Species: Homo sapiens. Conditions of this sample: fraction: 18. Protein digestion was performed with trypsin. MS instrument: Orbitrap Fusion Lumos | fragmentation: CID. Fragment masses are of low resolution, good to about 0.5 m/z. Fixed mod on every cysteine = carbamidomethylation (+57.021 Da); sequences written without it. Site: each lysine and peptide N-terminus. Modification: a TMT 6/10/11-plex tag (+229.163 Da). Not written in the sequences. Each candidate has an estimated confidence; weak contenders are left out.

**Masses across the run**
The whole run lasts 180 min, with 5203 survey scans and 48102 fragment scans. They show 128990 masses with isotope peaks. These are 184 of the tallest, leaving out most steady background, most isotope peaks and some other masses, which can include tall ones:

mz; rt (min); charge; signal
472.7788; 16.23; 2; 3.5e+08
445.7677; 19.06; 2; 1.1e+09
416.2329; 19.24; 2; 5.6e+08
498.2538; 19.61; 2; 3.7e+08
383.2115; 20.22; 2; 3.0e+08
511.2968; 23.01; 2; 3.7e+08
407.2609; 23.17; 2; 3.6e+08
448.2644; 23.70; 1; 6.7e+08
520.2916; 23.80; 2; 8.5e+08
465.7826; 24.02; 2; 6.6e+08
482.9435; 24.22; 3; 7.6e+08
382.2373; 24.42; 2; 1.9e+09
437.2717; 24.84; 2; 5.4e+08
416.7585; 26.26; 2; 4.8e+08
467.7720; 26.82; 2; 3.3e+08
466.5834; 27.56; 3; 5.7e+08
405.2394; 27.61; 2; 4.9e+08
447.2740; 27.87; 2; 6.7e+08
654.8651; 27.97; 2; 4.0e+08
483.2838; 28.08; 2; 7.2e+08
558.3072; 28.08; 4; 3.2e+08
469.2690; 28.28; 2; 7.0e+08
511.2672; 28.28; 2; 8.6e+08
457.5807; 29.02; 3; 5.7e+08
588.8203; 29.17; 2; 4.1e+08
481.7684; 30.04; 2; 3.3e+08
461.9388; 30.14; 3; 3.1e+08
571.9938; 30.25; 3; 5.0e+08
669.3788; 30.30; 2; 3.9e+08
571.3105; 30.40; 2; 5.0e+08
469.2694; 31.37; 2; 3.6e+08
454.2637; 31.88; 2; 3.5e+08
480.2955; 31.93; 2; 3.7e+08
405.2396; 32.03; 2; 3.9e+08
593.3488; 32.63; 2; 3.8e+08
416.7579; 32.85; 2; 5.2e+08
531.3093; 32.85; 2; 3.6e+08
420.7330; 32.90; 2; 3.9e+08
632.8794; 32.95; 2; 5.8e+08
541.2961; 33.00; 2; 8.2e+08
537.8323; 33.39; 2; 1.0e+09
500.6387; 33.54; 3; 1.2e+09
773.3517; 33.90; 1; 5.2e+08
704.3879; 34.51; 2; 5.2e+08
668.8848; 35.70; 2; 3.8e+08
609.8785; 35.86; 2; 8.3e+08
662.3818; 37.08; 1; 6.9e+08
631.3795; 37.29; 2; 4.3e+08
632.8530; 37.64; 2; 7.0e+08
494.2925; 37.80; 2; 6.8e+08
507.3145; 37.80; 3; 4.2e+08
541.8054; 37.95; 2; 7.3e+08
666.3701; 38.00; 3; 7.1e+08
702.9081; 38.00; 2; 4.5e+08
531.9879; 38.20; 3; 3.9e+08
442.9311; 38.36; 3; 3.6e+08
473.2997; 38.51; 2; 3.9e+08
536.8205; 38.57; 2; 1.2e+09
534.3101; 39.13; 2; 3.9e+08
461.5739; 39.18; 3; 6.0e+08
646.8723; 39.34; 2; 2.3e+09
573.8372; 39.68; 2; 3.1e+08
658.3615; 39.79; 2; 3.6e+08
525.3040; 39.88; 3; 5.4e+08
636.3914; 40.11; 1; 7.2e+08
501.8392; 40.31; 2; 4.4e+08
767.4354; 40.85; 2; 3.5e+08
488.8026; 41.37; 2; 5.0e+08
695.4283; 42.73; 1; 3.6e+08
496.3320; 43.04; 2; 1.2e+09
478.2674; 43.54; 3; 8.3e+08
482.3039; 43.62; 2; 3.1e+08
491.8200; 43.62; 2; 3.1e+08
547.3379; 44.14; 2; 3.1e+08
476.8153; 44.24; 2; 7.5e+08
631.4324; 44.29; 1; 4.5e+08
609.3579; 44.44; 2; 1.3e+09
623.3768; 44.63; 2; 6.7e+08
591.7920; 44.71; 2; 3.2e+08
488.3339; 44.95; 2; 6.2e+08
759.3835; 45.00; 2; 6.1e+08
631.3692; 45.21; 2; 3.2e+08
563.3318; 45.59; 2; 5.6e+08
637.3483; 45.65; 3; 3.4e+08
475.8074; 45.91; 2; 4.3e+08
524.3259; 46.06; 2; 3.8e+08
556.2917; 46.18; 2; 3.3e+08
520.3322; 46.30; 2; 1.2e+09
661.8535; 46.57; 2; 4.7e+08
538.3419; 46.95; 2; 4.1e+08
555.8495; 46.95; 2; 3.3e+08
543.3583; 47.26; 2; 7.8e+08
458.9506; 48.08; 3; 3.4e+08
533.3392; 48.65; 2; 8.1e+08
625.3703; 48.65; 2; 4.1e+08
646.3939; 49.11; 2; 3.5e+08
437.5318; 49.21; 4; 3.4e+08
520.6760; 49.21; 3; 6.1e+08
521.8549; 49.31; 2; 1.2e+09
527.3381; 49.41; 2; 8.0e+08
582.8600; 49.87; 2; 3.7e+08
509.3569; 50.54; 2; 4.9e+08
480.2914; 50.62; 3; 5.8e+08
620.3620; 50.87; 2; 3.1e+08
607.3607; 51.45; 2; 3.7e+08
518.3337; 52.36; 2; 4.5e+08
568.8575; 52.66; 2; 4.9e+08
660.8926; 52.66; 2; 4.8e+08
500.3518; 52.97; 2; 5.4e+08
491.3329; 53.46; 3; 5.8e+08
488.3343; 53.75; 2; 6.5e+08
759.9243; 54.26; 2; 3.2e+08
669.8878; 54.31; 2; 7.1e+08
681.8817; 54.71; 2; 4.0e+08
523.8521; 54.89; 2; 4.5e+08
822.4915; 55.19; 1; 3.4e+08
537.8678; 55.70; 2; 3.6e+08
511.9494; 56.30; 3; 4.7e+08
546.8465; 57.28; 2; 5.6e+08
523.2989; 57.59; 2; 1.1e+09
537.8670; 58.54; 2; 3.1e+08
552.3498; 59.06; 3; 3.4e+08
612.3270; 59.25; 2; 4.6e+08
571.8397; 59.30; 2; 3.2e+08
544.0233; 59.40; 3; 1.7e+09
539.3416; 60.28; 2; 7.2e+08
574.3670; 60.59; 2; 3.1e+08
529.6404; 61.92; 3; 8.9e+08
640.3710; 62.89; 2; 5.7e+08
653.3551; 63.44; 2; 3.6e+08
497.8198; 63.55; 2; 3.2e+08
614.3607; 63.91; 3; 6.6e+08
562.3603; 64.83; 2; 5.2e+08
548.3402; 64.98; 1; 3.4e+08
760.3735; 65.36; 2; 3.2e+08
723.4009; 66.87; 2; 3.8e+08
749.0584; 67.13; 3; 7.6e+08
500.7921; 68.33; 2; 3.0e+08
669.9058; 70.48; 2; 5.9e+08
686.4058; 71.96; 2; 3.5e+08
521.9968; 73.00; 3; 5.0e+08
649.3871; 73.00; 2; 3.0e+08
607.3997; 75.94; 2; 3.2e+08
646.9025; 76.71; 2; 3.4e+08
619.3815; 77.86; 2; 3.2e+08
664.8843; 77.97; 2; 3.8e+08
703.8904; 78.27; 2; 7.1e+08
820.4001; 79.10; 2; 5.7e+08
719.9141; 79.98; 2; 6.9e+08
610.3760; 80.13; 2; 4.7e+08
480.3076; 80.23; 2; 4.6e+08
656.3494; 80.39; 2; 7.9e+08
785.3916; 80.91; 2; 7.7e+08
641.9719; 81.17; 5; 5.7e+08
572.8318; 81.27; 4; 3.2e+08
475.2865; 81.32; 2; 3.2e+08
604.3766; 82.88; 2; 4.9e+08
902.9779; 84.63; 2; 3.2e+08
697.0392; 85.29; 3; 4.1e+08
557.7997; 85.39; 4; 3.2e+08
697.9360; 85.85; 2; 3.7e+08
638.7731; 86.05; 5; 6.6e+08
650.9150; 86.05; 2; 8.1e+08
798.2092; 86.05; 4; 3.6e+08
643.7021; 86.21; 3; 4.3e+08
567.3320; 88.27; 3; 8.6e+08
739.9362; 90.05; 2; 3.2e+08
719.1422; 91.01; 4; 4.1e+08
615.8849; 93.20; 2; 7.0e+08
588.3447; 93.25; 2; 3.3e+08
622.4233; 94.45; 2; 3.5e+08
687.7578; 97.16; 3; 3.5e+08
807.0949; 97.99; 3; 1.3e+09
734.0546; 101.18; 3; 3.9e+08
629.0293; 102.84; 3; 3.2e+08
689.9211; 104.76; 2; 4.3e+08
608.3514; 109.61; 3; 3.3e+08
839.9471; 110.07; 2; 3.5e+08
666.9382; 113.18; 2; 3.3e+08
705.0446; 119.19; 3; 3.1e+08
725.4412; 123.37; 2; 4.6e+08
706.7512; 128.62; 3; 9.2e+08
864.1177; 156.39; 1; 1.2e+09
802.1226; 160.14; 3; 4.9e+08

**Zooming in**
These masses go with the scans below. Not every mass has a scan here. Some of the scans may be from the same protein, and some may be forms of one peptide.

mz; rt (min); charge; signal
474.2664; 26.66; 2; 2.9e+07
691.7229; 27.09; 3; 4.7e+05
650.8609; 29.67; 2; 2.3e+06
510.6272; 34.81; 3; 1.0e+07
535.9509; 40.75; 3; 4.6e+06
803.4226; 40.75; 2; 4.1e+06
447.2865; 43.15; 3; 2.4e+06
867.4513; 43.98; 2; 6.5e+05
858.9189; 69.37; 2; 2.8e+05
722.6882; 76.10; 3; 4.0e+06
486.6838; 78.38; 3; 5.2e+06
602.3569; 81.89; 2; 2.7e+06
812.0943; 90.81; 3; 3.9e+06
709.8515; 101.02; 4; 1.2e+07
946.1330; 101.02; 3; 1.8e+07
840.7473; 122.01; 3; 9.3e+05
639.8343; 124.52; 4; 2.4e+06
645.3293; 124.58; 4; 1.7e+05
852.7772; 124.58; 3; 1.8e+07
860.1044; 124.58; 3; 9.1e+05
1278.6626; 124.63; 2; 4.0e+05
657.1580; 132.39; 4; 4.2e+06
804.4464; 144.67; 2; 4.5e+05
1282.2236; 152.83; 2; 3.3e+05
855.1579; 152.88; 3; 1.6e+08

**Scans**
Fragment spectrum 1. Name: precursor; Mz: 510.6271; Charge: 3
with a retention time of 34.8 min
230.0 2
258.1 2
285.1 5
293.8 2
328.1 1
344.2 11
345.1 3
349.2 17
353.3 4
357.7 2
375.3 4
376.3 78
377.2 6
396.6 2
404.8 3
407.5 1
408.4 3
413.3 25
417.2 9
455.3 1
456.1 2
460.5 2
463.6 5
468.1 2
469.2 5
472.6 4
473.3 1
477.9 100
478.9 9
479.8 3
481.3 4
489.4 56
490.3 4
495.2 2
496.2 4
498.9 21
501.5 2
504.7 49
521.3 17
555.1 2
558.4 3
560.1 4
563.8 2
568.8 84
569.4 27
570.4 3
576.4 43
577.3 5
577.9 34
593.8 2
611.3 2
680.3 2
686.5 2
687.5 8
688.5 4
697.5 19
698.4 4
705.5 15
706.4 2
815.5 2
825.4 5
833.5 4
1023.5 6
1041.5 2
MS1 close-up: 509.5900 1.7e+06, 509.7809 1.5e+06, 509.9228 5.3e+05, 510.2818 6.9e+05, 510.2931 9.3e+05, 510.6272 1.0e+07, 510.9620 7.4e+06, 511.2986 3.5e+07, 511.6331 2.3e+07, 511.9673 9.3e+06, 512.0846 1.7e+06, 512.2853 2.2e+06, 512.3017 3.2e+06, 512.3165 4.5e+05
Fragment annotation: 376.3 is y1+ | 489.4 is y2+ | 576.4 is y3+ | 705.5 is y4+ | 353.3 is y4++ | 833.5 is y5+ | 417.2 is y5++ | 481.3 is y6++ | 593.8 is y8++ | 344.2 is b1+ | 569.4 is b3+ | 697.5 is b4+ | 349.2 is b4++ | 825.4 is b5+ | 477.9 is b6++ | 1041.5 is b7+ | 521.3 is b7++ | 577.9 is b8++ | 558.4 is y3-H2O+ | 815.5 is y5-H2O+ | 680.3 is b4-NH3+ | 1023.5 is b7-H2O+ | 568.8 is b8-H2O++ | 413.3 is a2+ or b5++ | 504.7 is p-H2O+++ | 377.2 is y1+ M+1 | 490.3 is y2+ M+1 | 570.4 is b3+ M+1 | 577.3 is y3+ M+1 | 698.4 is b4+ M+1 | 706.4 is y4+ M+1
Top candidate: NPQQQESLK (0.99)

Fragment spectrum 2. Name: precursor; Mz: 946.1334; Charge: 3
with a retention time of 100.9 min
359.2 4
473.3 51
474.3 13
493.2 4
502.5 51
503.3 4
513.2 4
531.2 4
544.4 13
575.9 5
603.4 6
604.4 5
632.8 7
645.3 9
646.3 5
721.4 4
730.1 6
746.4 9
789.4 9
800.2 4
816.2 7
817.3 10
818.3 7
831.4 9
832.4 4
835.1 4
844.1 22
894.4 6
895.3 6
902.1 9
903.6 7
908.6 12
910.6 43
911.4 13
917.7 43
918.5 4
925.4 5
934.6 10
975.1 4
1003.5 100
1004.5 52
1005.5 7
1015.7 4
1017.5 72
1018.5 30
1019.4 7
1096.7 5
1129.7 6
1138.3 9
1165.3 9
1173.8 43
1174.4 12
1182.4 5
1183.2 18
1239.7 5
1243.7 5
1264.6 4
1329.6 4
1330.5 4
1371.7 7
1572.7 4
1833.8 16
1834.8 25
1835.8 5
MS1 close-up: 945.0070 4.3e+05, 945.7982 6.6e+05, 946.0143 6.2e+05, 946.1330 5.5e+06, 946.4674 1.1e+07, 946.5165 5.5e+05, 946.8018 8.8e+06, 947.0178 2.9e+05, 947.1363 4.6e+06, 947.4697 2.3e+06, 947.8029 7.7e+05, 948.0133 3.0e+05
Fragment annotation: 473.3 is y2+ | 544.4 is y3+ | 645.3 is y4+ | 746.4 is y5+ | 1003.5 is y7+ | 502.5 is y7++ | 575.9 is y8++ | 1264.6 is y10+ | 632.8 is y10++ | 910.6 is y15++ | 975.1 is y16++ | 1239.7 is y21++ | 603.4 is b3+ | 831.4 is b5+ | 1017.5 is b7+ | 1243.7 is b9+ | 1371.7 is b10+ | 730.1 is b11++ | 1572.7 is b12+ | 844.1 is b14++ | 1833.8 is b15+ | 917.7 is b15++ | 902.1 is y15-NH3++ | 908.6 is b15-H2O++ | 1173.8 is b20-H2O++ | 1138.3 is b19-H2O++ or b19-NH3++ | 474.3 is y2+ M+1 | 646.3 is y4+ M+1 | 832.4 is b5+ M+1 | 1004.5 is y7+ M+1 | 1018.5 is b7+ M+1
Top candidate: EPFDLGEPEQSNGGFPCTTAPK (0.99)

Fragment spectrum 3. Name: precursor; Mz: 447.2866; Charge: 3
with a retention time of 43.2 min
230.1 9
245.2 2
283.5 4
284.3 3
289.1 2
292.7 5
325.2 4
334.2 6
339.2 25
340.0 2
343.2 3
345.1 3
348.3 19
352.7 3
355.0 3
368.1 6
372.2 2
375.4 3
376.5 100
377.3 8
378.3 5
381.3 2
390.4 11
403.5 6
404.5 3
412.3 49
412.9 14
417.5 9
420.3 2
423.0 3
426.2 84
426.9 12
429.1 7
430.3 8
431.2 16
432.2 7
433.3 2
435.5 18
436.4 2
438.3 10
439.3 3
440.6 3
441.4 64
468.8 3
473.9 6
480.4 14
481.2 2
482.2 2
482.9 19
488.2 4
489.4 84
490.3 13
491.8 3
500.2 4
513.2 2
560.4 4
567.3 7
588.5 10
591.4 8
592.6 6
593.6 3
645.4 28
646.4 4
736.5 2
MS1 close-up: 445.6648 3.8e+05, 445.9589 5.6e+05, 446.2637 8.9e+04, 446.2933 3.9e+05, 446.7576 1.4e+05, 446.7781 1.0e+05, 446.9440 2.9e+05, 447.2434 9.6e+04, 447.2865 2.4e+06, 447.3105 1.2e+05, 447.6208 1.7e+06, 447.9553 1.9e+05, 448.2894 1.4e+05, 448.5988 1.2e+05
Fragment annotation: 489.4 is y2+ | 588.5 is y3+ | 645.4 is y4+ | 431.2 is y6++ | 343.2 is b1+ | 480.4 is b2+ | 567.3 is b3+ | 348.3 is b4++ | 426.2 is b6++ | 482.9 is b7++ | 339.2 is b4-H2O++ | 417.5 is b6-H2O++ | 376.5 is y1+ or b5++ | 441.4 is p-H2O+++ | 481.2 is b2+ M+1 | 490.3 is y2+ M+1 | 646.4 is y4+ M+1
Top candidate: LHSQGVLK (0.99)

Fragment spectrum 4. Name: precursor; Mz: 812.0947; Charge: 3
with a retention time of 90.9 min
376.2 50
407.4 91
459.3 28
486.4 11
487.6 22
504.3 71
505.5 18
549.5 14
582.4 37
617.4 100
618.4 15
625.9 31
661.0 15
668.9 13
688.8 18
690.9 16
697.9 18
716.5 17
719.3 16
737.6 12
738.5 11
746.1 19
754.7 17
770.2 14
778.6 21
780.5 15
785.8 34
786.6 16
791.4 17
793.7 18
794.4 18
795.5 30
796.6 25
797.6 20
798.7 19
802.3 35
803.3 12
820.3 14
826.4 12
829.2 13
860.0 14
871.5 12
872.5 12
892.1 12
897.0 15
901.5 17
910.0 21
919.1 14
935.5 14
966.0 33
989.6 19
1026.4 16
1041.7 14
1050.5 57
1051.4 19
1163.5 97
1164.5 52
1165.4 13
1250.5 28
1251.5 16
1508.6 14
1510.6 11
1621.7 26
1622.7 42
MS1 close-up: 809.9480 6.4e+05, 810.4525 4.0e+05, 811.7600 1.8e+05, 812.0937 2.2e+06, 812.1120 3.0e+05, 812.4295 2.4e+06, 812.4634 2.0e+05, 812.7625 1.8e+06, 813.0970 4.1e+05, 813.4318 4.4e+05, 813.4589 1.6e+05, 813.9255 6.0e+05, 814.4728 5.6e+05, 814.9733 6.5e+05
Fragment annotation: 504.3 is y2+ | 617.4 is y3+ | 716.5 is y4+ | 407.4 is y5++ | 549.5 is y8++ | 719.3 is b5+ | 820.3 is b6+ | 935.5 is b7+ | 1163.5 is b9+ | 582.4 is b9++ | 1250.5 is b10+ | 625.9 is b10++ | 697.9 is b12++ | 1508.6 is b13+ | 754.7 is b13++ | 1621.7 is b14+ | 860.0 is b15++ | 966.0 is b17++ | 486.4 is y2-H2O+ | 795.5 is y5-H2O+ | 688.8 is b12-H2O++ | 376.2 is y1+ or a2+ | 802.3 is b14-H2O++ or b6-H2O+ | 1050.5 is b8+ or y18-H2O++ | 505.5 is y2+ M+1 | 618.4 is y3+ M+1 | 1164.5 is b9+ M+1 | 1251.5 is b10+ M+1
Top candidate: SSEDATDDISSGNIPVLQK (0.99)

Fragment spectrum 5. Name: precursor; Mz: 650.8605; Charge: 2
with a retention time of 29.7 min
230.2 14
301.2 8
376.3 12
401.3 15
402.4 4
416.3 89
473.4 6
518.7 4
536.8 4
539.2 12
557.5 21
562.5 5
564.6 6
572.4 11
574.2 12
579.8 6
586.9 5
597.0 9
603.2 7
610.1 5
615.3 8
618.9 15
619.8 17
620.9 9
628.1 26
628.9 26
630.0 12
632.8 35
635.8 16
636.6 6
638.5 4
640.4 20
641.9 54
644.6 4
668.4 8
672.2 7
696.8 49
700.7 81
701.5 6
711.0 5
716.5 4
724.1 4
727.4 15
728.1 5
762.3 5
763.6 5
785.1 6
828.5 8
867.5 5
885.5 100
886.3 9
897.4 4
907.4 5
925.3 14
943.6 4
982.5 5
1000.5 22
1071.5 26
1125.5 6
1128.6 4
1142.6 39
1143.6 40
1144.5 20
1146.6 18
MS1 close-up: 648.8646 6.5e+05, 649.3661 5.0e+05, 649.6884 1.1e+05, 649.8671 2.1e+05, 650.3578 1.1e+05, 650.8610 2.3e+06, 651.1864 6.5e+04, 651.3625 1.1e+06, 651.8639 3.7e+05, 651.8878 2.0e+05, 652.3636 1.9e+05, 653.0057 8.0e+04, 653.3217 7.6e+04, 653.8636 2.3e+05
Fragment annotation: 376.3 is y1+ | 539.2 is y2+ | 640.4 is y3+ | 727.4 is y4+ | 828.5 is y5+ | 885.5 is y6+ | 1000.5 is y7+ | 301.2 is b1+ | 416.3 is b2+ | 574.2 is b4+ | 762.3 is b6+ | 925.3 is b7+ | 867.5 is y6-H2O+ | 982.5 is y7-H2O+ | 907.4 is b7-H2O+ | 897.4 is a7+ | 641.9 is p-H2O++ | 886.3 is y6+ M+1
Top candidate: ADGTSTYK (0.99)

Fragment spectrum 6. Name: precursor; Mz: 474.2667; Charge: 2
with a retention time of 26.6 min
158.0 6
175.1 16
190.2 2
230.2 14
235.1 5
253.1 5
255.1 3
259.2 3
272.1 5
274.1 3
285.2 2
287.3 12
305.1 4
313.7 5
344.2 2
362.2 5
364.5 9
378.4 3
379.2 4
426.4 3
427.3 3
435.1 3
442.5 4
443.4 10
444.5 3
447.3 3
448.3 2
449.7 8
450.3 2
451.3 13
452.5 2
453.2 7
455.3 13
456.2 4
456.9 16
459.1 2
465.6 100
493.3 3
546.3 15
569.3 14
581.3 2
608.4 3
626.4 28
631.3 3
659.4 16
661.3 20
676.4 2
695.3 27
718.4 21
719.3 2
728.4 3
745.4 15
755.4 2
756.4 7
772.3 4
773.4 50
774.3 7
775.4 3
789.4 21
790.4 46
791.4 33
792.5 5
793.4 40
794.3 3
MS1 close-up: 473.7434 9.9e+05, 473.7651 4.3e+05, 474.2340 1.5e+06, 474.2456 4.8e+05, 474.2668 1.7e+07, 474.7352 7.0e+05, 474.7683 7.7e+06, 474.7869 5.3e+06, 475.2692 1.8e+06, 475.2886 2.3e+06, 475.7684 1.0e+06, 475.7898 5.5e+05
Fragment annotation: 175.1 is y1+ | 379.2 is y3+ | 493.3 is y4+ | 661.3 is y6+ | 287.3 is b1+ | 455.3 is b3+ | 569.3 is b4+ | 626.4 is b5+ | 773.4 is b6+ | 362.2 is y3-NH3+ | 546.3 is y5-H2O+ | 608.4 is b5-H2O+ | 755.4 is b6-H2O+ | 756.4 is b6-NH3+ | 259.2 is a1+ | 427.3 is a3+ | 745.4 is a6+ | 465.6 is p-H2O++ | 456.2 is b3+ M+1 | 774.3 is b6+ M+1
Top candidate: GPANGFR (0.95)

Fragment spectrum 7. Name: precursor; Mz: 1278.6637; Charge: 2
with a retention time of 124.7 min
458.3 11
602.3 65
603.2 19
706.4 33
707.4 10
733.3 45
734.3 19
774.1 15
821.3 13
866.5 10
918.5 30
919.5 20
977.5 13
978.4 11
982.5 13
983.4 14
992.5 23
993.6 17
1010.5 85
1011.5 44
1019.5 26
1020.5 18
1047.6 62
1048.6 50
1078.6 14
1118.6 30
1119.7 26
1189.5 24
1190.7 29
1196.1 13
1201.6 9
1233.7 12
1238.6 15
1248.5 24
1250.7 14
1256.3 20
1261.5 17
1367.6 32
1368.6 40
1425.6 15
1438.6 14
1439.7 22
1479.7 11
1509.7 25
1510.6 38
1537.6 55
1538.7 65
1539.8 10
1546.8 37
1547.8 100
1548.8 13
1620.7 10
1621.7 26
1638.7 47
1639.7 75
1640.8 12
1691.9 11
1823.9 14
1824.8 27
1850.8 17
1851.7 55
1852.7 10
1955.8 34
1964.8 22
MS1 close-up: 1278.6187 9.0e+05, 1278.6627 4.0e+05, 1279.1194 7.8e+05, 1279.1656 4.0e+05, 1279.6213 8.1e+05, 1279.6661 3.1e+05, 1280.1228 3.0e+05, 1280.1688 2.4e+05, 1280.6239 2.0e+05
Fragment annotation: 821.3 is y5+ | 1047.6 is y7+ | 1118.6 is y8+ | 1189.5 is y9+ | 1546.8 is y12+ | 774.1 is y12++ | 458.3 is b2+ | 706.4 is b4+ | 866.5 is b5+ | 1010.5 is b7+ | 1367.6 is b10+ | 1438.6 is b11+ | 1509.7 is b12+ | 992.5 is b7-H2O+ | 982.5 is a7+ | 707.4 is b4+ M+1 | 993.6 is b7-H2O+ M+1 | 1011.5 is b7+ M+1 | 1048.6 is y7+ M+1 | 1119.7 is y8+ M+1
Top candidate: LDTFCGSPPYAAPELFQGK (0.85)

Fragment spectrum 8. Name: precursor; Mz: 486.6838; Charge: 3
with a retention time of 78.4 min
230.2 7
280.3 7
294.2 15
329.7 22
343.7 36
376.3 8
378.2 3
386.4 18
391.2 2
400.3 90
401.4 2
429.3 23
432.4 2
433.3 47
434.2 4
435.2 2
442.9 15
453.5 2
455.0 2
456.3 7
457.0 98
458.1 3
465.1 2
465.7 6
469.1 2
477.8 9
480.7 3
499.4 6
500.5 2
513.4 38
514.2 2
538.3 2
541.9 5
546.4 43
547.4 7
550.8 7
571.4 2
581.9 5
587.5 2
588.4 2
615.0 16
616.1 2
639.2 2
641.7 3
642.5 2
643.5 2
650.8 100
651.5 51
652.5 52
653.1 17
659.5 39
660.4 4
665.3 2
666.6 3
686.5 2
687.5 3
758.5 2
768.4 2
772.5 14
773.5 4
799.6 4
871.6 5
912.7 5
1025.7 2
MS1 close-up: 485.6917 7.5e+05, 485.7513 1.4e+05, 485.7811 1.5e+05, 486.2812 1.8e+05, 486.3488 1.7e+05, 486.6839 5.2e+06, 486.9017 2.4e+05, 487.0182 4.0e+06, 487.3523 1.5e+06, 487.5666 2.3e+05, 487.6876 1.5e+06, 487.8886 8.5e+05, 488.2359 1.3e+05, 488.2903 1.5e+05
Fragment annotation: 376.3 is y1+ | 433.3 is y2+ | 546.4 is y3+ | 659.5 is y4+ | 772.5 is y5+ | 871.6 is y6+ | 587.5 is b1+ | 294.2 is b1++ | 686.5 is b2+ | 343.7 is b2++ | 799.6 is b3+ | 400.3 is b3++ | 912.7 is b4+ | 457.0 is b4++ | 513.4 is b5++ | 541.9 is b6++ | 434.2 is y2+ M+1 | 547.4 is y3+ M+1 | 660.4 is y4+ M+1 | 773.5 is y5+ M+1
Top candidate: KVLLIGK (0.99)

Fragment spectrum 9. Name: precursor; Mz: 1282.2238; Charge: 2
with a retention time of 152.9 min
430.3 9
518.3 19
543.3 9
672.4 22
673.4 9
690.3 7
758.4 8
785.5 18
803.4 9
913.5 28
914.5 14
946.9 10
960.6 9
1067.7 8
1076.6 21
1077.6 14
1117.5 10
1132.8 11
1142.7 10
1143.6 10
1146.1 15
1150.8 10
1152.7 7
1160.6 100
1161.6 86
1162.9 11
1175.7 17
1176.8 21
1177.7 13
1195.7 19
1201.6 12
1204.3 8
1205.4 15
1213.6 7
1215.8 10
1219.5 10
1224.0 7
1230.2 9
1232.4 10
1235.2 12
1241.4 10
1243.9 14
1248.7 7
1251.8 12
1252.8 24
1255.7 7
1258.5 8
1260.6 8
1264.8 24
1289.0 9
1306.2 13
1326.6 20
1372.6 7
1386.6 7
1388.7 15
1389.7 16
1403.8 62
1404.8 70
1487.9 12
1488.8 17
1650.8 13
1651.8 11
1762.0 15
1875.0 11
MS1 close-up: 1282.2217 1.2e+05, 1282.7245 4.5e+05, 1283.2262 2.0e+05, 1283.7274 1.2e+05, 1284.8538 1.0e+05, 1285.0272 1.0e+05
Fragment annotation: 518.3 is y4+ | 690.3 is y6+ | 803.4 is y7+ | 1160.6 is y8+ | 1388.7 is y10+ | 1487.9 is y11+ | 1650.8 is y12+ | 1067.7 is y16++ | 430.3 is b2+ | 543.3 is b3+ | 672.4 is b4+ | 785.5 is b5+ | 913.5 is b6+ | 1076.6 is b7+ | 1175.7 is b8+ | 1403.8 is b10+ | 1142.7 is y8-H2O+ | 1258.5 is y9-NH3+ | 1762.0 is y13-NH3+ | 1875.0 is y14-NH3+ | 673.4 is b4+ M+1 | 914.5 is b6+ M+1 | 1077.6 is b7+ M+1 | 1161.6 is y8+ M+1 | 1389.7 is y10+ M+1 | 1651.8 is y12+ M+1
Top candidate: TVLELQYVLDKLGDDEVR (0.99)

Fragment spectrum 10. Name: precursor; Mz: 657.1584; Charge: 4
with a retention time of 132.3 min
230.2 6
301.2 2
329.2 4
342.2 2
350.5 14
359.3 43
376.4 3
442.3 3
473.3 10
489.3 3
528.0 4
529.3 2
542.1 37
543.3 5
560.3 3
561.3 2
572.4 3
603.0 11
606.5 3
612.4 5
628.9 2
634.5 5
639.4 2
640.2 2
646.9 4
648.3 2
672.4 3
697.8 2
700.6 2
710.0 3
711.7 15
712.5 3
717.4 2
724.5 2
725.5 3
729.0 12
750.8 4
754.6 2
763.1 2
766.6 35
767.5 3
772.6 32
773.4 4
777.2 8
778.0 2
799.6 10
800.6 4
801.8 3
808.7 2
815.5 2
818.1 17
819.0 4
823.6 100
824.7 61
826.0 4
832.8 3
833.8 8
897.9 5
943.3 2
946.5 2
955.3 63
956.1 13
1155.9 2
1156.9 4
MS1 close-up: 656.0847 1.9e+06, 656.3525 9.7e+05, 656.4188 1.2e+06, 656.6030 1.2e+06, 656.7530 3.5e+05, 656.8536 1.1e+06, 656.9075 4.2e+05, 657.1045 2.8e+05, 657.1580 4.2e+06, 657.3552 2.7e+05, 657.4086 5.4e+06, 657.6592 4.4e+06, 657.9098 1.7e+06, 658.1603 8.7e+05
Fragment annotation: 717.4 is y4+ | 359.3 is y4++ | 603.0 is y8++ | 772.6 is y11++ | 729.0 is y15+++ | 766.6 is y16+++ | 329.2 is b1+ | 442.3 is b2+ | 612.4 is b4+ | 725.5 is b5+ | 542.1 is b6++ | 646.9 is b8++ | 711.7 is b9++ | 777.2 is b10++ | 833.8 is b11++ | 955.3 is b13++ | 818.1 is b16+++ | 572.4 is y3-NH3+ | 815.5 is y5-NH3+ | 301.2 is a1+
Top candidate: VLGLIKPLEMLQDQGKR (0.98)

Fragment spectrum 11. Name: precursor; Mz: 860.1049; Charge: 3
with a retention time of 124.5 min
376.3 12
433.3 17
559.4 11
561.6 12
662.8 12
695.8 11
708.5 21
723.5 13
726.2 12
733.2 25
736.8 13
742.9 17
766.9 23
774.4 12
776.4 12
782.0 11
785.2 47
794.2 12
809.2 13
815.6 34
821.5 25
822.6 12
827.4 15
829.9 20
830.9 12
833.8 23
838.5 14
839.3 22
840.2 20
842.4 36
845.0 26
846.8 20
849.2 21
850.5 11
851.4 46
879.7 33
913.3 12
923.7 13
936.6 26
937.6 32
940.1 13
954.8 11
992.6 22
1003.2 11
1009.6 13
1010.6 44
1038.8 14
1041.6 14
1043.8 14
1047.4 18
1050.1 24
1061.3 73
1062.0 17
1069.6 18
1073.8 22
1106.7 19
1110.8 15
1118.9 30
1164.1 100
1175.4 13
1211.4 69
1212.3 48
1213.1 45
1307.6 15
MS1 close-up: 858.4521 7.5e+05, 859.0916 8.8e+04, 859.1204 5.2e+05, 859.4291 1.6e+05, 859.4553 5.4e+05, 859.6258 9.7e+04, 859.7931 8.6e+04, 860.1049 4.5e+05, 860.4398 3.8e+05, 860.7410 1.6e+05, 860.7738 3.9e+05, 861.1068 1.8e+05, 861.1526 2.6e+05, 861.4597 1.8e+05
Compared with scan 7, this peptide measures about 21.98 Da heavier. The peaks in common include scan 7's y5+. Shifted by that mass, divided by the ion's charge: that scan's y7+ to 1069.6, y12++ to 785.2.
Fragment annotation: 376.3 is y1+ | 433.3 is y2+ | 561.6 is y3+ | 708.5 is y4+ | 821.5 is y5+ | 1069.6 is y7+ | 736.8 is y11++ | 785.2 is y12++ | 1061.3 is y17++ | 1118.9 is y18++ | 559.4 is b3+ | 923.7 is b6+ | 879.7 is b14++ | 1009.6 is b16++ | 1073.8 is b17++ | 992.6 is b7-H2O+ | 1010.6 is y16++ or b7+ | 822.6 is y5+ M+1
Top candidate: LDTFCGSPPYAAPELFQGK plus a sodium ion in place of a proton (+21.982 Da), site not determined (0.90)

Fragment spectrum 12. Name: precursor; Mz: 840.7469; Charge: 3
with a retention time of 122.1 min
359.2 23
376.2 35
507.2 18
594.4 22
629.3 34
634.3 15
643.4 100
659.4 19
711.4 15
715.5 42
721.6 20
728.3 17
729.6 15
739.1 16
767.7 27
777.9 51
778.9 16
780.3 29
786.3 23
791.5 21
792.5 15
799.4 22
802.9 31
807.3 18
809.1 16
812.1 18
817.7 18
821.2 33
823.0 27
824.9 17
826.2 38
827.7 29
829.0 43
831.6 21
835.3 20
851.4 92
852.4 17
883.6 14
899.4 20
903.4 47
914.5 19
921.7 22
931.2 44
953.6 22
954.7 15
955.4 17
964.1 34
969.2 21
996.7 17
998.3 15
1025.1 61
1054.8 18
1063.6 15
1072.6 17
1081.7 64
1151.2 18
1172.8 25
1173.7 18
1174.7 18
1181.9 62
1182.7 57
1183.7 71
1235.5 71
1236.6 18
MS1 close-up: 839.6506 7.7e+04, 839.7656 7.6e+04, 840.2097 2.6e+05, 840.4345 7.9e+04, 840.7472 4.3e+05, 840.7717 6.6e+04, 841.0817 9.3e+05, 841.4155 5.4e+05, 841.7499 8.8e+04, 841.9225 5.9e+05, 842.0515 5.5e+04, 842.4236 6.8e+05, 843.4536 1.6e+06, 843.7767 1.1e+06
Fragment annotation: no ion series assigned
Top candidate: none found

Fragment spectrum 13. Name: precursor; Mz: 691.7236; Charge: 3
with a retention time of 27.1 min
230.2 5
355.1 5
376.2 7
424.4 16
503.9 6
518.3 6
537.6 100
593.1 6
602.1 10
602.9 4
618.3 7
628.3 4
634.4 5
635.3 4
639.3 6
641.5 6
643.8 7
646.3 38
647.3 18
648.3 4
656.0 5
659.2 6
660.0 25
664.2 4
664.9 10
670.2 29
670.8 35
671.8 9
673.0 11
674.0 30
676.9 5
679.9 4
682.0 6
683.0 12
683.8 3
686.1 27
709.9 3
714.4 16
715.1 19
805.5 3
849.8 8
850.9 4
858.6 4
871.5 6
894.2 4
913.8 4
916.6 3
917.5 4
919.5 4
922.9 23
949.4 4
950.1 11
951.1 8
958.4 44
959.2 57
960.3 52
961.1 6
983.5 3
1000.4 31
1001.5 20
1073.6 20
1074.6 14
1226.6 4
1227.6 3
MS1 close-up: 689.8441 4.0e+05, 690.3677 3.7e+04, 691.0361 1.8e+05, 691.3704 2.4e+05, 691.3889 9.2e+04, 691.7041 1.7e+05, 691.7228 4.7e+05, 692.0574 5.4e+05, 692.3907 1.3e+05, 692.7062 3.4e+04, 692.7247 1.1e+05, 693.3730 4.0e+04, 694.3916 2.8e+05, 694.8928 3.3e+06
Fragment annotation: 376.2 is y1+ | 424.4 is y3++ | 1073.6 is y5+ | 537.6 is y5++ | 602.1 is y6++ | 714.4 is y8++ | 894.2 is y12++ | 518.3 is b4+ | 646.3 is b5+ | 871.5 is b7+ | 1000.4 is b8+ | 1226.6 is b10+ | 670.8 is b11++ | 849.8 is b12++ | 628.3 is b5-H2O+ | 983.5 is b8-NH3+ | 686.1 is p-H2O+++ | 647.3 is b5+ M+1 | 1001.5 is b8+ M+1 | 1074.6 is y5+ M+1 | 1227.6 is b10+ M+1
Top candidate: GSGSQPQEPENKK (0.99)

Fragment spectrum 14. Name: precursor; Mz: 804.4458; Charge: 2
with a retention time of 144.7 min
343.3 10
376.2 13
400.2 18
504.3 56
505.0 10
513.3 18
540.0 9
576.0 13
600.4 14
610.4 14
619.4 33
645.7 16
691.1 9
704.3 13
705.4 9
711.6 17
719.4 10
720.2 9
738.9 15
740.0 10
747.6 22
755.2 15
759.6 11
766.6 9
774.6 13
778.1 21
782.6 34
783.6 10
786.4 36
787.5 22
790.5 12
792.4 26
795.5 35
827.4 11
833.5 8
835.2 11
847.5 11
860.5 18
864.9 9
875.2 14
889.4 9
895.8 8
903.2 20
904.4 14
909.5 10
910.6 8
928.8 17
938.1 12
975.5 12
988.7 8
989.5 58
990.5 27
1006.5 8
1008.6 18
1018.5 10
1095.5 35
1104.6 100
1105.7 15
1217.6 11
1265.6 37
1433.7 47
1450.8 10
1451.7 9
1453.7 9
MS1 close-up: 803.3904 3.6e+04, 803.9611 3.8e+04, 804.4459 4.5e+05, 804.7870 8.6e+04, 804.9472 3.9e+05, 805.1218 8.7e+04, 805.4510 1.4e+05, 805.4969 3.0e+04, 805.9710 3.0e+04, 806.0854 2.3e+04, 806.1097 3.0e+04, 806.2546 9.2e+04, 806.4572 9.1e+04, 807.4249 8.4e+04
Fragment annotation: 504.3 is y4+ | 619.4 is y5+ | 1008.6 is y8+ | 1095.5 is y9+ | 1265.6 is y11+ | 343.3 is b1+ | 400.2 is b2+ | 513.3 is b3+ | 600.4 is b4+ | 747.6 is b5+ | 860.5 is b6+ | 989.5 is b7+ | 1104.6 is b8+ | 1217.6 is b9+ | 1433.7 is b11+ | 719.4 is a5+ | 795.5 is p-H2O++ | 990.5 is b7+ M+1 | 1105.7 is b8+ M+1
Top candidate: LGISFLEDLTDR (0.99)

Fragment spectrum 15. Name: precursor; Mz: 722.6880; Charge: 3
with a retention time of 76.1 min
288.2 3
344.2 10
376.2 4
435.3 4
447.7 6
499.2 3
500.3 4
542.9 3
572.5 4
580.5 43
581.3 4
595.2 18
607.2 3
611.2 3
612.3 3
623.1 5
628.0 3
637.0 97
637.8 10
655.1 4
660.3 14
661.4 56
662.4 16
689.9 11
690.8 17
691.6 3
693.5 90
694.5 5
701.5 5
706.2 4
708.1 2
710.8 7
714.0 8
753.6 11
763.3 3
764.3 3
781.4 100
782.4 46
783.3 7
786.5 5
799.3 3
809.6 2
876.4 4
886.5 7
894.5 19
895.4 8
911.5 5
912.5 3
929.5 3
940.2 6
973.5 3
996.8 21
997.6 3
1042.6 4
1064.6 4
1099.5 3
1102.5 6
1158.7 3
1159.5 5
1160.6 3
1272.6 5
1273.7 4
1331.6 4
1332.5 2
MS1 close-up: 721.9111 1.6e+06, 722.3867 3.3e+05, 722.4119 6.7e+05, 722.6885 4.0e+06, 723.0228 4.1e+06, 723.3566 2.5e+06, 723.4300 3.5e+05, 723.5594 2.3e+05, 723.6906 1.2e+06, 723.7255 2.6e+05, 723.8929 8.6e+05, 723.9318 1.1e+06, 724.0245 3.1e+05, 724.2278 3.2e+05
Fragment annotation: 288.2 is y2+ | 435.3 is y3+ | 595.2 is y4+ | 781.4 is y6+ | 894.5 is y7+ | 447.7 is y7++ | 1064.6 is y9+ | 753.6 is y13++ | 344.2 is b1+ | 661.4 is b4+ | 886.5 is b6+ | 973.5 is b7+ | 1102.5 is b8+ | 1159.5 is b9+ | 580.5 is b9++ | 1272.6 is b10+ | 637.0 is b10++ | 693.5 is b11++ | 786.5 is b13++ | 996.8 is b16++ | 662.4 is b4+ M+1 | 782.4 is y6+ M+1 | 895.4 is y7+ M+1 | 1160.6 is b9+ M+1 | 1273.7 is b10+ M+1
Top candidate: NPGYPQSEGLLGECM(+15.99)IR (0.99)

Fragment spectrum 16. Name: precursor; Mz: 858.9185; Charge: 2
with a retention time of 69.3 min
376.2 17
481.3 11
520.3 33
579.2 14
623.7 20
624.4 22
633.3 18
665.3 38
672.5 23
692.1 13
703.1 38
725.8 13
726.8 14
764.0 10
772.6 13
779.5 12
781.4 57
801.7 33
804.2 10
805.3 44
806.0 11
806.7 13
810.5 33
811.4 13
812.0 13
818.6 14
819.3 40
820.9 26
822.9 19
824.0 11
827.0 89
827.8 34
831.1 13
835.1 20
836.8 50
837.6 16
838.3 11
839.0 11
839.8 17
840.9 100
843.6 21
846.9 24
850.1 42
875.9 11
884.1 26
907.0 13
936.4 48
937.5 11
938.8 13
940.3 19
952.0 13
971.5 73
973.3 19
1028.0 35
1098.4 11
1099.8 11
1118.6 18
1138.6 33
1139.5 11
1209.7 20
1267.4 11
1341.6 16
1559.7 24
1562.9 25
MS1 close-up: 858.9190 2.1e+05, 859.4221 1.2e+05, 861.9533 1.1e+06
Fragment annotation: 376.2 is y1+ | 805.3 is y4+ | 936.4 is y5+ | 1138.6 is y7+ | 1267.4 is y8+ | 579.2 is b3+ | 781.4 is b5+ | 1341.6 is b9+ | 850.1 is p-H2O++ | 937.5 is y5+ M+1 | 1139.5 is y7+ M+1
Top candidate: GYESDMNWEK (0.90)

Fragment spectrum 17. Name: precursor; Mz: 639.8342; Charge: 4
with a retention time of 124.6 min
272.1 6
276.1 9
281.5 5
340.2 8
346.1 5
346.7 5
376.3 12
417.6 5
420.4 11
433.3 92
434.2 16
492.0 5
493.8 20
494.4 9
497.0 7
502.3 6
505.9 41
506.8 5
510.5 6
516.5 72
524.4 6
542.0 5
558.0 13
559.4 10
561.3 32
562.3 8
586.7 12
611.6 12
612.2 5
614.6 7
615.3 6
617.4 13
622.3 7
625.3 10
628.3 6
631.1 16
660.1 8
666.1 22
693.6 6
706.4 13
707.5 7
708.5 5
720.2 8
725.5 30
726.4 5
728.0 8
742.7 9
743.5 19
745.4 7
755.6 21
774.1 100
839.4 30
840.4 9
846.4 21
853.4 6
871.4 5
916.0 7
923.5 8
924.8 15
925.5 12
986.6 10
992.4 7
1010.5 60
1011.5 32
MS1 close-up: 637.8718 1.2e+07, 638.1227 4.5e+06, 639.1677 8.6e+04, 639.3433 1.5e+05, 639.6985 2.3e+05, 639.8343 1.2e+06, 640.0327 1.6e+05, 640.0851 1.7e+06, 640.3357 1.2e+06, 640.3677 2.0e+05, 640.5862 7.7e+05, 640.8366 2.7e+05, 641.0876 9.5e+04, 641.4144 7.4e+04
Same neutral mass as scan 7, in a different charge state and at about the same time. The peaks in common include scan 7's b4+, b7+ and y12++.
Fragment annotation: 376.3 is y1+ | 433.3 is y2+ | 561.3 is y3+ | 524.4 is y7++ | 725.5 is y11++ | 774.1 is y12++ | 846.4 is y14++ | 559.4 is b3+ | 706.4 is b4+ | 923.5 is b6+ | 1010.5 is b7+ | 505.9 is b7++ | 720.2 is b11++ | 755.6 is b12++ | 992.4 is b7-H2O+ | 916.0 is b15-H2O++ | 434.2 is y2+ M+1 | 562.3 is y3+ M+1 | 707.5 is b4+ M+1 | 1011.5 is b7+ M+1
Top candidate: LDTFCGSPPYAAPELFQGK (0.99)

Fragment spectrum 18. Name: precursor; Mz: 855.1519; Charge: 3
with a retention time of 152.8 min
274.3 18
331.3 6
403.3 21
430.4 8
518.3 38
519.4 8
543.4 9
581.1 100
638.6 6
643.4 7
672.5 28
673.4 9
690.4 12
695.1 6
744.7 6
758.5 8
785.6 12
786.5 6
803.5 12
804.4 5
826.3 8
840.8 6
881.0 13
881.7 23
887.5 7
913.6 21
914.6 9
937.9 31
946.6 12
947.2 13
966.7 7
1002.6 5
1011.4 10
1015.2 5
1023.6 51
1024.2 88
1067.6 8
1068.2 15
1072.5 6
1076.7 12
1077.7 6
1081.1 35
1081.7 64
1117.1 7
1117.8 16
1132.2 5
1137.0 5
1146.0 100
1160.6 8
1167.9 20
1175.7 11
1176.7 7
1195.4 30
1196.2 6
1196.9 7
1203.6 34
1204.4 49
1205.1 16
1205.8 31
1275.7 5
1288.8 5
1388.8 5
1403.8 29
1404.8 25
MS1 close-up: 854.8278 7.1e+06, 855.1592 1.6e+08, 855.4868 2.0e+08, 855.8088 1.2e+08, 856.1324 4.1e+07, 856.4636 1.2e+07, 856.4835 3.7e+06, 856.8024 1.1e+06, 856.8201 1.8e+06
The same neutral mass as scan 9, at another charge and at about the same time. Recurring here: that scan's b8+, b10+, y4+, y6+, y7+, y8+, y10+ and y16++.
Fragment annotation: 274.3 is y2+ | 403.3 is y3+ | 518.3 is y4+ | 690.4 is y6+ | 803.5 is y7+ | 1160.6 is y8+ | 581.1 is y8++ | 1275.7 is y9+ | 638.6 is y9++ | 1388.8 is y10+ | 695.1 is y10++ | 744.7 is y11++ | 826.3 is y12++ | 946.6 is y14++ | 1011.4 is y15++ | 1067.6 is y16++ | 1117.1 is y17++ | 331.3 is b1+ | 430.4 is b2+ | 543.4 is b3+ | 672.5 is b4+ | 785.6 is b5+ | 913.6 is b6+ | 1076.7 is b7+ | 1175.7 is b8+ | 1288.8 is b9+ | 1403.8 is b10+ | 937.9 is b12++ | 1023.6 is b14++ | 1081.1 is b15++ | 1146.0 is b16++ | 1195.4 is b17++ | 881.0 is b11++ or y13-H2O++ | 519.4 is y4+ M+1 | 673.4 is b4+ M+1 | 786.5 is b5+ M+1 | 804.4 is y7+ M+1 | 914.6 is b6+ M+1 | 1077.7 is b7+ M+1 | 1176.7 is b8+ M+1 | 1404.8 is b10+ M+1
Top candidate: TVLELQYVLDKLGDDEVR (0.99)

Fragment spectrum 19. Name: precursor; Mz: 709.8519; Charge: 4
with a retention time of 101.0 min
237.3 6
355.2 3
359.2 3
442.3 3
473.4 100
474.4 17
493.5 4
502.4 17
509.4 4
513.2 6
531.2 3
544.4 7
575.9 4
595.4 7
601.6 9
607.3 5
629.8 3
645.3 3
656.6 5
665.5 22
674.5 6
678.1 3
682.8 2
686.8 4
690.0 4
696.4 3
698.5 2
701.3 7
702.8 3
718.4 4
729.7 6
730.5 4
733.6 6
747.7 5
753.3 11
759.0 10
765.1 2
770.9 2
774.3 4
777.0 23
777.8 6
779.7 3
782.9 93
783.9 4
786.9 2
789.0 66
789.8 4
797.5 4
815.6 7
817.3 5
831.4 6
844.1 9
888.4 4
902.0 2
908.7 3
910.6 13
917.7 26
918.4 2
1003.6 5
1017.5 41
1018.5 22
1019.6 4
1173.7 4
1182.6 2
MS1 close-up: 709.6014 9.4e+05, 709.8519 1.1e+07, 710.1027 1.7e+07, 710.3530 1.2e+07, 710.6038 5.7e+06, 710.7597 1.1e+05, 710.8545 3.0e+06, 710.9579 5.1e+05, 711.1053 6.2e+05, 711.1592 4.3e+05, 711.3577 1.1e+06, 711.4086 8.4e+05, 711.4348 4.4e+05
The same neutral mass as scan 2, at another charge and at about the same time. Recurring here: that scan's b5+, b7+, b14++, b15++, y2+, y3+, y7++ and y15++.
Fragment annotation: 473.4 is y2+ | 544.4 is y3+ | 502.4 is y7++ | 690.0 is y11++ | 797.5 is y13++ | 910.6 is y15++ | 359.2 is b1+ | 718.4 is b4+ | 831.4 is b5+ | 1017.5 is b7+ | 786.9 is b12++ | 844.1 is b14++ | 917.7 is b15++ | 474.4 is y2+ M+1 | 1018.5 is b7+ M+1
Top candidate: EPFDLGEPEQSNGGFPCTTAPK (0.99)

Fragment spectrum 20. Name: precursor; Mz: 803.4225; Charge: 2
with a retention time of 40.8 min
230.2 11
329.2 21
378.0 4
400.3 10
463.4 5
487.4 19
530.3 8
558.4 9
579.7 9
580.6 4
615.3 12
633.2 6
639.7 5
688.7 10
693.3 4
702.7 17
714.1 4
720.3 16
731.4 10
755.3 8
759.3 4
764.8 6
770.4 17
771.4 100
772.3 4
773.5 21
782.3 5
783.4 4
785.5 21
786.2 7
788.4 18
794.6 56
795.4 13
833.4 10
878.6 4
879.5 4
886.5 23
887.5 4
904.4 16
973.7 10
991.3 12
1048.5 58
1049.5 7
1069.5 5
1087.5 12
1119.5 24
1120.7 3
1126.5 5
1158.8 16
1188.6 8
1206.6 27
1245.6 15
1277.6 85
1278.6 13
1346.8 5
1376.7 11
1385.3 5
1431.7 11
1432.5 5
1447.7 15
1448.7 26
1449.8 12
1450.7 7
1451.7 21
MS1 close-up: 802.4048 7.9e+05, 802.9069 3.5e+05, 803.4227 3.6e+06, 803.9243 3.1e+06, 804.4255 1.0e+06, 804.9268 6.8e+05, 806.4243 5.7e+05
Fragment annotation: 633.2 is y6+ | 720.3 is y7+ | 833.4 is y8+ | 904.4 is y9+ | 1048.5 is y11+ | 1119.5 is y12+ | 1206.6 is y13+ | 1277.6 is y14+ | 329.2 is b1+ | 400.3 is b2+ | 558.4 is b4+ | 615.3 is b5+ | 773.5 is b7+ | 886.5 is b8+ | 973.7 is b9+ | 1087.5 is b10+ | 1158.8 is b11+ | 1245.6 is b12+ | 1431.7 is b14+ | 1188.6 is y13-H2O+ | 1069.5 is b10-H2O+ | 530.3 is a4+ | 487.4 is b3+ or y10-H2O++ | 794.6 is p-H2O++ | 887.5 is b8+ M+1 | 1049.5 is y11+ M+1 | 1120.7 is y12+ M+1 | 1278.6 is y14+ M+1 | 1432.5 is b14+ M+1
Top candidate: VASAGSAISNASGER (0.99)

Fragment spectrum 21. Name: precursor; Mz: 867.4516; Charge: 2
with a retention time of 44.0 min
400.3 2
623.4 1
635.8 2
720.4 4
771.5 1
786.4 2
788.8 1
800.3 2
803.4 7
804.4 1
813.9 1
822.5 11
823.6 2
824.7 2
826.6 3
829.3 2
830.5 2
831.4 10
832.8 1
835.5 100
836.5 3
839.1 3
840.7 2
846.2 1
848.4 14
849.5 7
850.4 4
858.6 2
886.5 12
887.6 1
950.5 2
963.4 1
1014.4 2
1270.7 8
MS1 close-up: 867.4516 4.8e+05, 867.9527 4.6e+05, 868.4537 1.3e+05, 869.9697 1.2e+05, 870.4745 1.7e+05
Fragment annotation: 623.4 is y3+ | 720.4 is y4+ | 848.4 is y5+ | 1270.7 is y9+ | 635.8 is y9++ | 771.5 is b5+ | 886.5 is b6+ | 1014.4 is b7+ | 830.5 is y5-H2O+ | 831.4 is y5-NH3+ | 849.5 is y5+ M+1 | 887.6 is b6+ M+1
Top candidate: SM(+15.99)PPLDQPSCK (0.99)

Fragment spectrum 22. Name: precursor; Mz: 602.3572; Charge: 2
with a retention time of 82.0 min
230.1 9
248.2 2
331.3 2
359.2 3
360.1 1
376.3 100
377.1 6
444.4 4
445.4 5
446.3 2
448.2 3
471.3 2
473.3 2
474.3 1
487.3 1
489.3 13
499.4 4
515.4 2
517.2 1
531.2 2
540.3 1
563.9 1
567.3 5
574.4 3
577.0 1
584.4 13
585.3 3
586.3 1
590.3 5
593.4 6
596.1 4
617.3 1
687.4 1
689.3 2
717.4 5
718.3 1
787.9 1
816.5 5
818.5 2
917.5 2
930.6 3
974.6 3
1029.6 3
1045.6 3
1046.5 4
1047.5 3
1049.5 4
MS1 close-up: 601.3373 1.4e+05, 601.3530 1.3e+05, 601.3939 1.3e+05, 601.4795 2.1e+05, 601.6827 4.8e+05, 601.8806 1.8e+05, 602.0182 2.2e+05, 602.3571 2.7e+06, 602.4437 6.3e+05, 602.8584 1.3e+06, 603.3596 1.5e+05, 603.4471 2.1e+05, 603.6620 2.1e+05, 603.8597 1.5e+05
Fragment annotation: 818.5 is y7+ | 717.4 is b5+ | 816.5 is b6+ | 930.6 is b7+ | 1029.6 is b8+ | 499.4 is b3-H2O+ | 489.3 is a3+ | 689.3 is a5+ | 593.4 is p-H2O++ | 718.3 is b5+ M+1
Top candidate: GVMSLVNVR (0.90)

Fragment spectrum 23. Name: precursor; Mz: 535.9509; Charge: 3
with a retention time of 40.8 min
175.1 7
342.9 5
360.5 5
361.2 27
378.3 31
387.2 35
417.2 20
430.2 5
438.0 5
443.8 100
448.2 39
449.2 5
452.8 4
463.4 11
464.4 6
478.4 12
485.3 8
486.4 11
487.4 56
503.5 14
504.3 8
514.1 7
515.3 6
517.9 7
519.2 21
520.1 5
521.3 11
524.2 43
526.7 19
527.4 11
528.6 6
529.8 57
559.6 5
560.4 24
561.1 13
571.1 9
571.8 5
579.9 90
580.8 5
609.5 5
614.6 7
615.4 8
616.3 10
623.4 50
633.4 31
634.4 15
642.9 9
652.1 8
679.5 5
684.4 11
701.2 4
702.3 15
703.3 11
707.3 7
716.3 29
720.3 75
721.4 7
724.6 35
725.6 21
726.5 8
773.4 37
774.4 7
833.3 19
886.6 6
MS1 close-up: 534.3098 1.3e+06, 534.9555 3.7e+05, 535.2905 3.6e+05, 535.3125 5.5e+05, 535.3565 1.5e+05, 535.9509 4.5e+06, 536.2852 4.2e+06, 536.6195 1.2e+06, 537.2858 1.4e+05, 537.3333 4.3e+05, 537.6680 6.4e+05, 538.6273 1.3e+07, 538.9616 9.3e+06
Same neutral mass as scan 20, at another charge and at about the same time. The peaks in common include scan 20's b5+, b7+, b8+, y6+, y7+ and y8+.
Fragment annotation: 175.1 is y1+ | 361.2 is y3+ | 448.2 is y4+ | 519.2 is y5+ | 633.4 is y6+ | 720.3 is y7+ | 833.3 is y8+ | 417.2 is y8++ | 452.8 is y9++ | 560.4 is y12++ | 615.4 is b5+ | 702.3 is b6+ | 773.4 is b7+ | 387.2 is b7++ | 886.6 is b8+ | 443.8 is b8++ | 579.9 is b11++ | 623.4 is b12++ | 652.1 is b13++ | 716.3 is b14++ | 430.2 is y4-H2O+ | 616.3 is y6-NH3+ | 684.4 is b6-H2O+ | 378.3 is b7-H2O++ | 478.4 is b9-H2O++ | 642.9 is b13-H2O++ | 487.4 is b9++ or b3+ | 449.2 is y4+ M+1 | 520.1 is y5+ M+1 | 634.4 is y6+ M+1 | 721.4 is y7+ M+1 | 774.4 is b7+ M+1
Top candidate: VASAGSAISNASGER (0.99)

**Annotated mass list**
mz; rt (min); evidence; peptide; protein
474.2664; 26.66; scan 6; GPANGFR; CAPRIN1
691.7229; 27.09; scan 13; GSGSQPQEPENKK; SP100
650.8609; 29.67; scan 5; ADGTSTYK; TRAF7
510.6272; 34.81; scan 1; NPQQQESLK; BAG2
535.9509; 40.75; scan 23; VASAGSAISNASGER; MIB1
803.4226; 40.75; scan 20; VASAGSAISNASGER; MIB1
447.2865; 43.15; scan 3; LHSQGVLK; TUBGCP3
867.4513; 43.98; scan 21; SM(+15.99)PPLDQPSCK; SH3GL1
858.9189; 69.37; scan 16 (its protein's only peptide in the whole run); GYESDMNWEK; AOX1 (rests on one peptide)
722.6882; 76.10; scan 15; NPGYPQSEGLLGECM(+15.99)IR; SH3GL1
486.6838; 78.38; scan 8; KVLLIGK; TUBGCP3
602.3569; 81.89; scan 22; GVMSLVNVR; ANKFY1
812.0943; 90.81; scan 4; SSEDATDDISSGNIPVLQK; MIB1
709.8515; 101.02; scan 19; EPFDLGEPEQSNGGFPCTTAPK; SH3GL1
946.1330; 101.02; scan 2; EPFDLGEPEQSNGGFPCTTAPK; SH3GL1
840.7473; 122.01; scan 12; unlabelled; -
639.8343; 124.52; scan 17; LDTFCGSPPYAAPELFQGK; MARK2 (or a close relative)
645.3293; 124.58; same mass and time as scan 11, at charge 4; LDTFCGSPPYAAPELFQGK with a sodium ion in place of a proton (+21.982 Da); the site is not settled; MARK2 (or a close relative)
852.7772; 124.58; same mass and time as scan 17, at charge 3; LDTFCGSPPYAAPELFQGK; MARK2 (or a close relative)
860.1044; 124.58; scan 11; LDTFCGSPPYAAPELFQGK and a sodium ion in place of a proton (+21.982 Da), position not fixed by the fragments; MARK2 (or a close relative)
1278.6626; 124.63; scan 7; LDTFCGSPPYAAPELFQGK; MARK2 (or a close relative)
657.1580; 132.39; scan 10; VLGLIKPLEMLQDQGKR; MLKL
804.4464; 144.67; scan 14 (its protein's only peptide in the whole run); LGISFLEDLTDR; ZBTB38 (rests on one peptide)
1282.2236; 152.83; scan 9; TVLELQYVLDKLGDDEVR; CAPRIN1
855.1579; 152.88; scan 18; TVLELQYVLDKLGDDEVR; CAPRIN1

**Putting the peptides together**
- Scans 2, 15, 19 and 21: 3 peptides of Endophilin-A2 (SH3GL1, Q99961). These scans cover residues 83-99, 261-282 and 302-312 of its 368 residues.
- Scans 3 and 8: 2 peptides of Gamma-tubulin complex component 3 (TUBGCP3, Q96CW5). These scans cover residues 81-88 and 482-488 of its 907 residues.
- Scans 4, 20 and 23: 2 peptides of E3 ubiquitin-protein ligase MIB1 (MIB1, Q86YT6). These scans cover residues 400-414 and 918-936 of its 1006 residues.
- Scans 6, 9 and 18: 2 peptides of Caprin-1 (CAPRIN1, Q14444). These scans cover residues 148-165 and 627-633 of its 709 residues.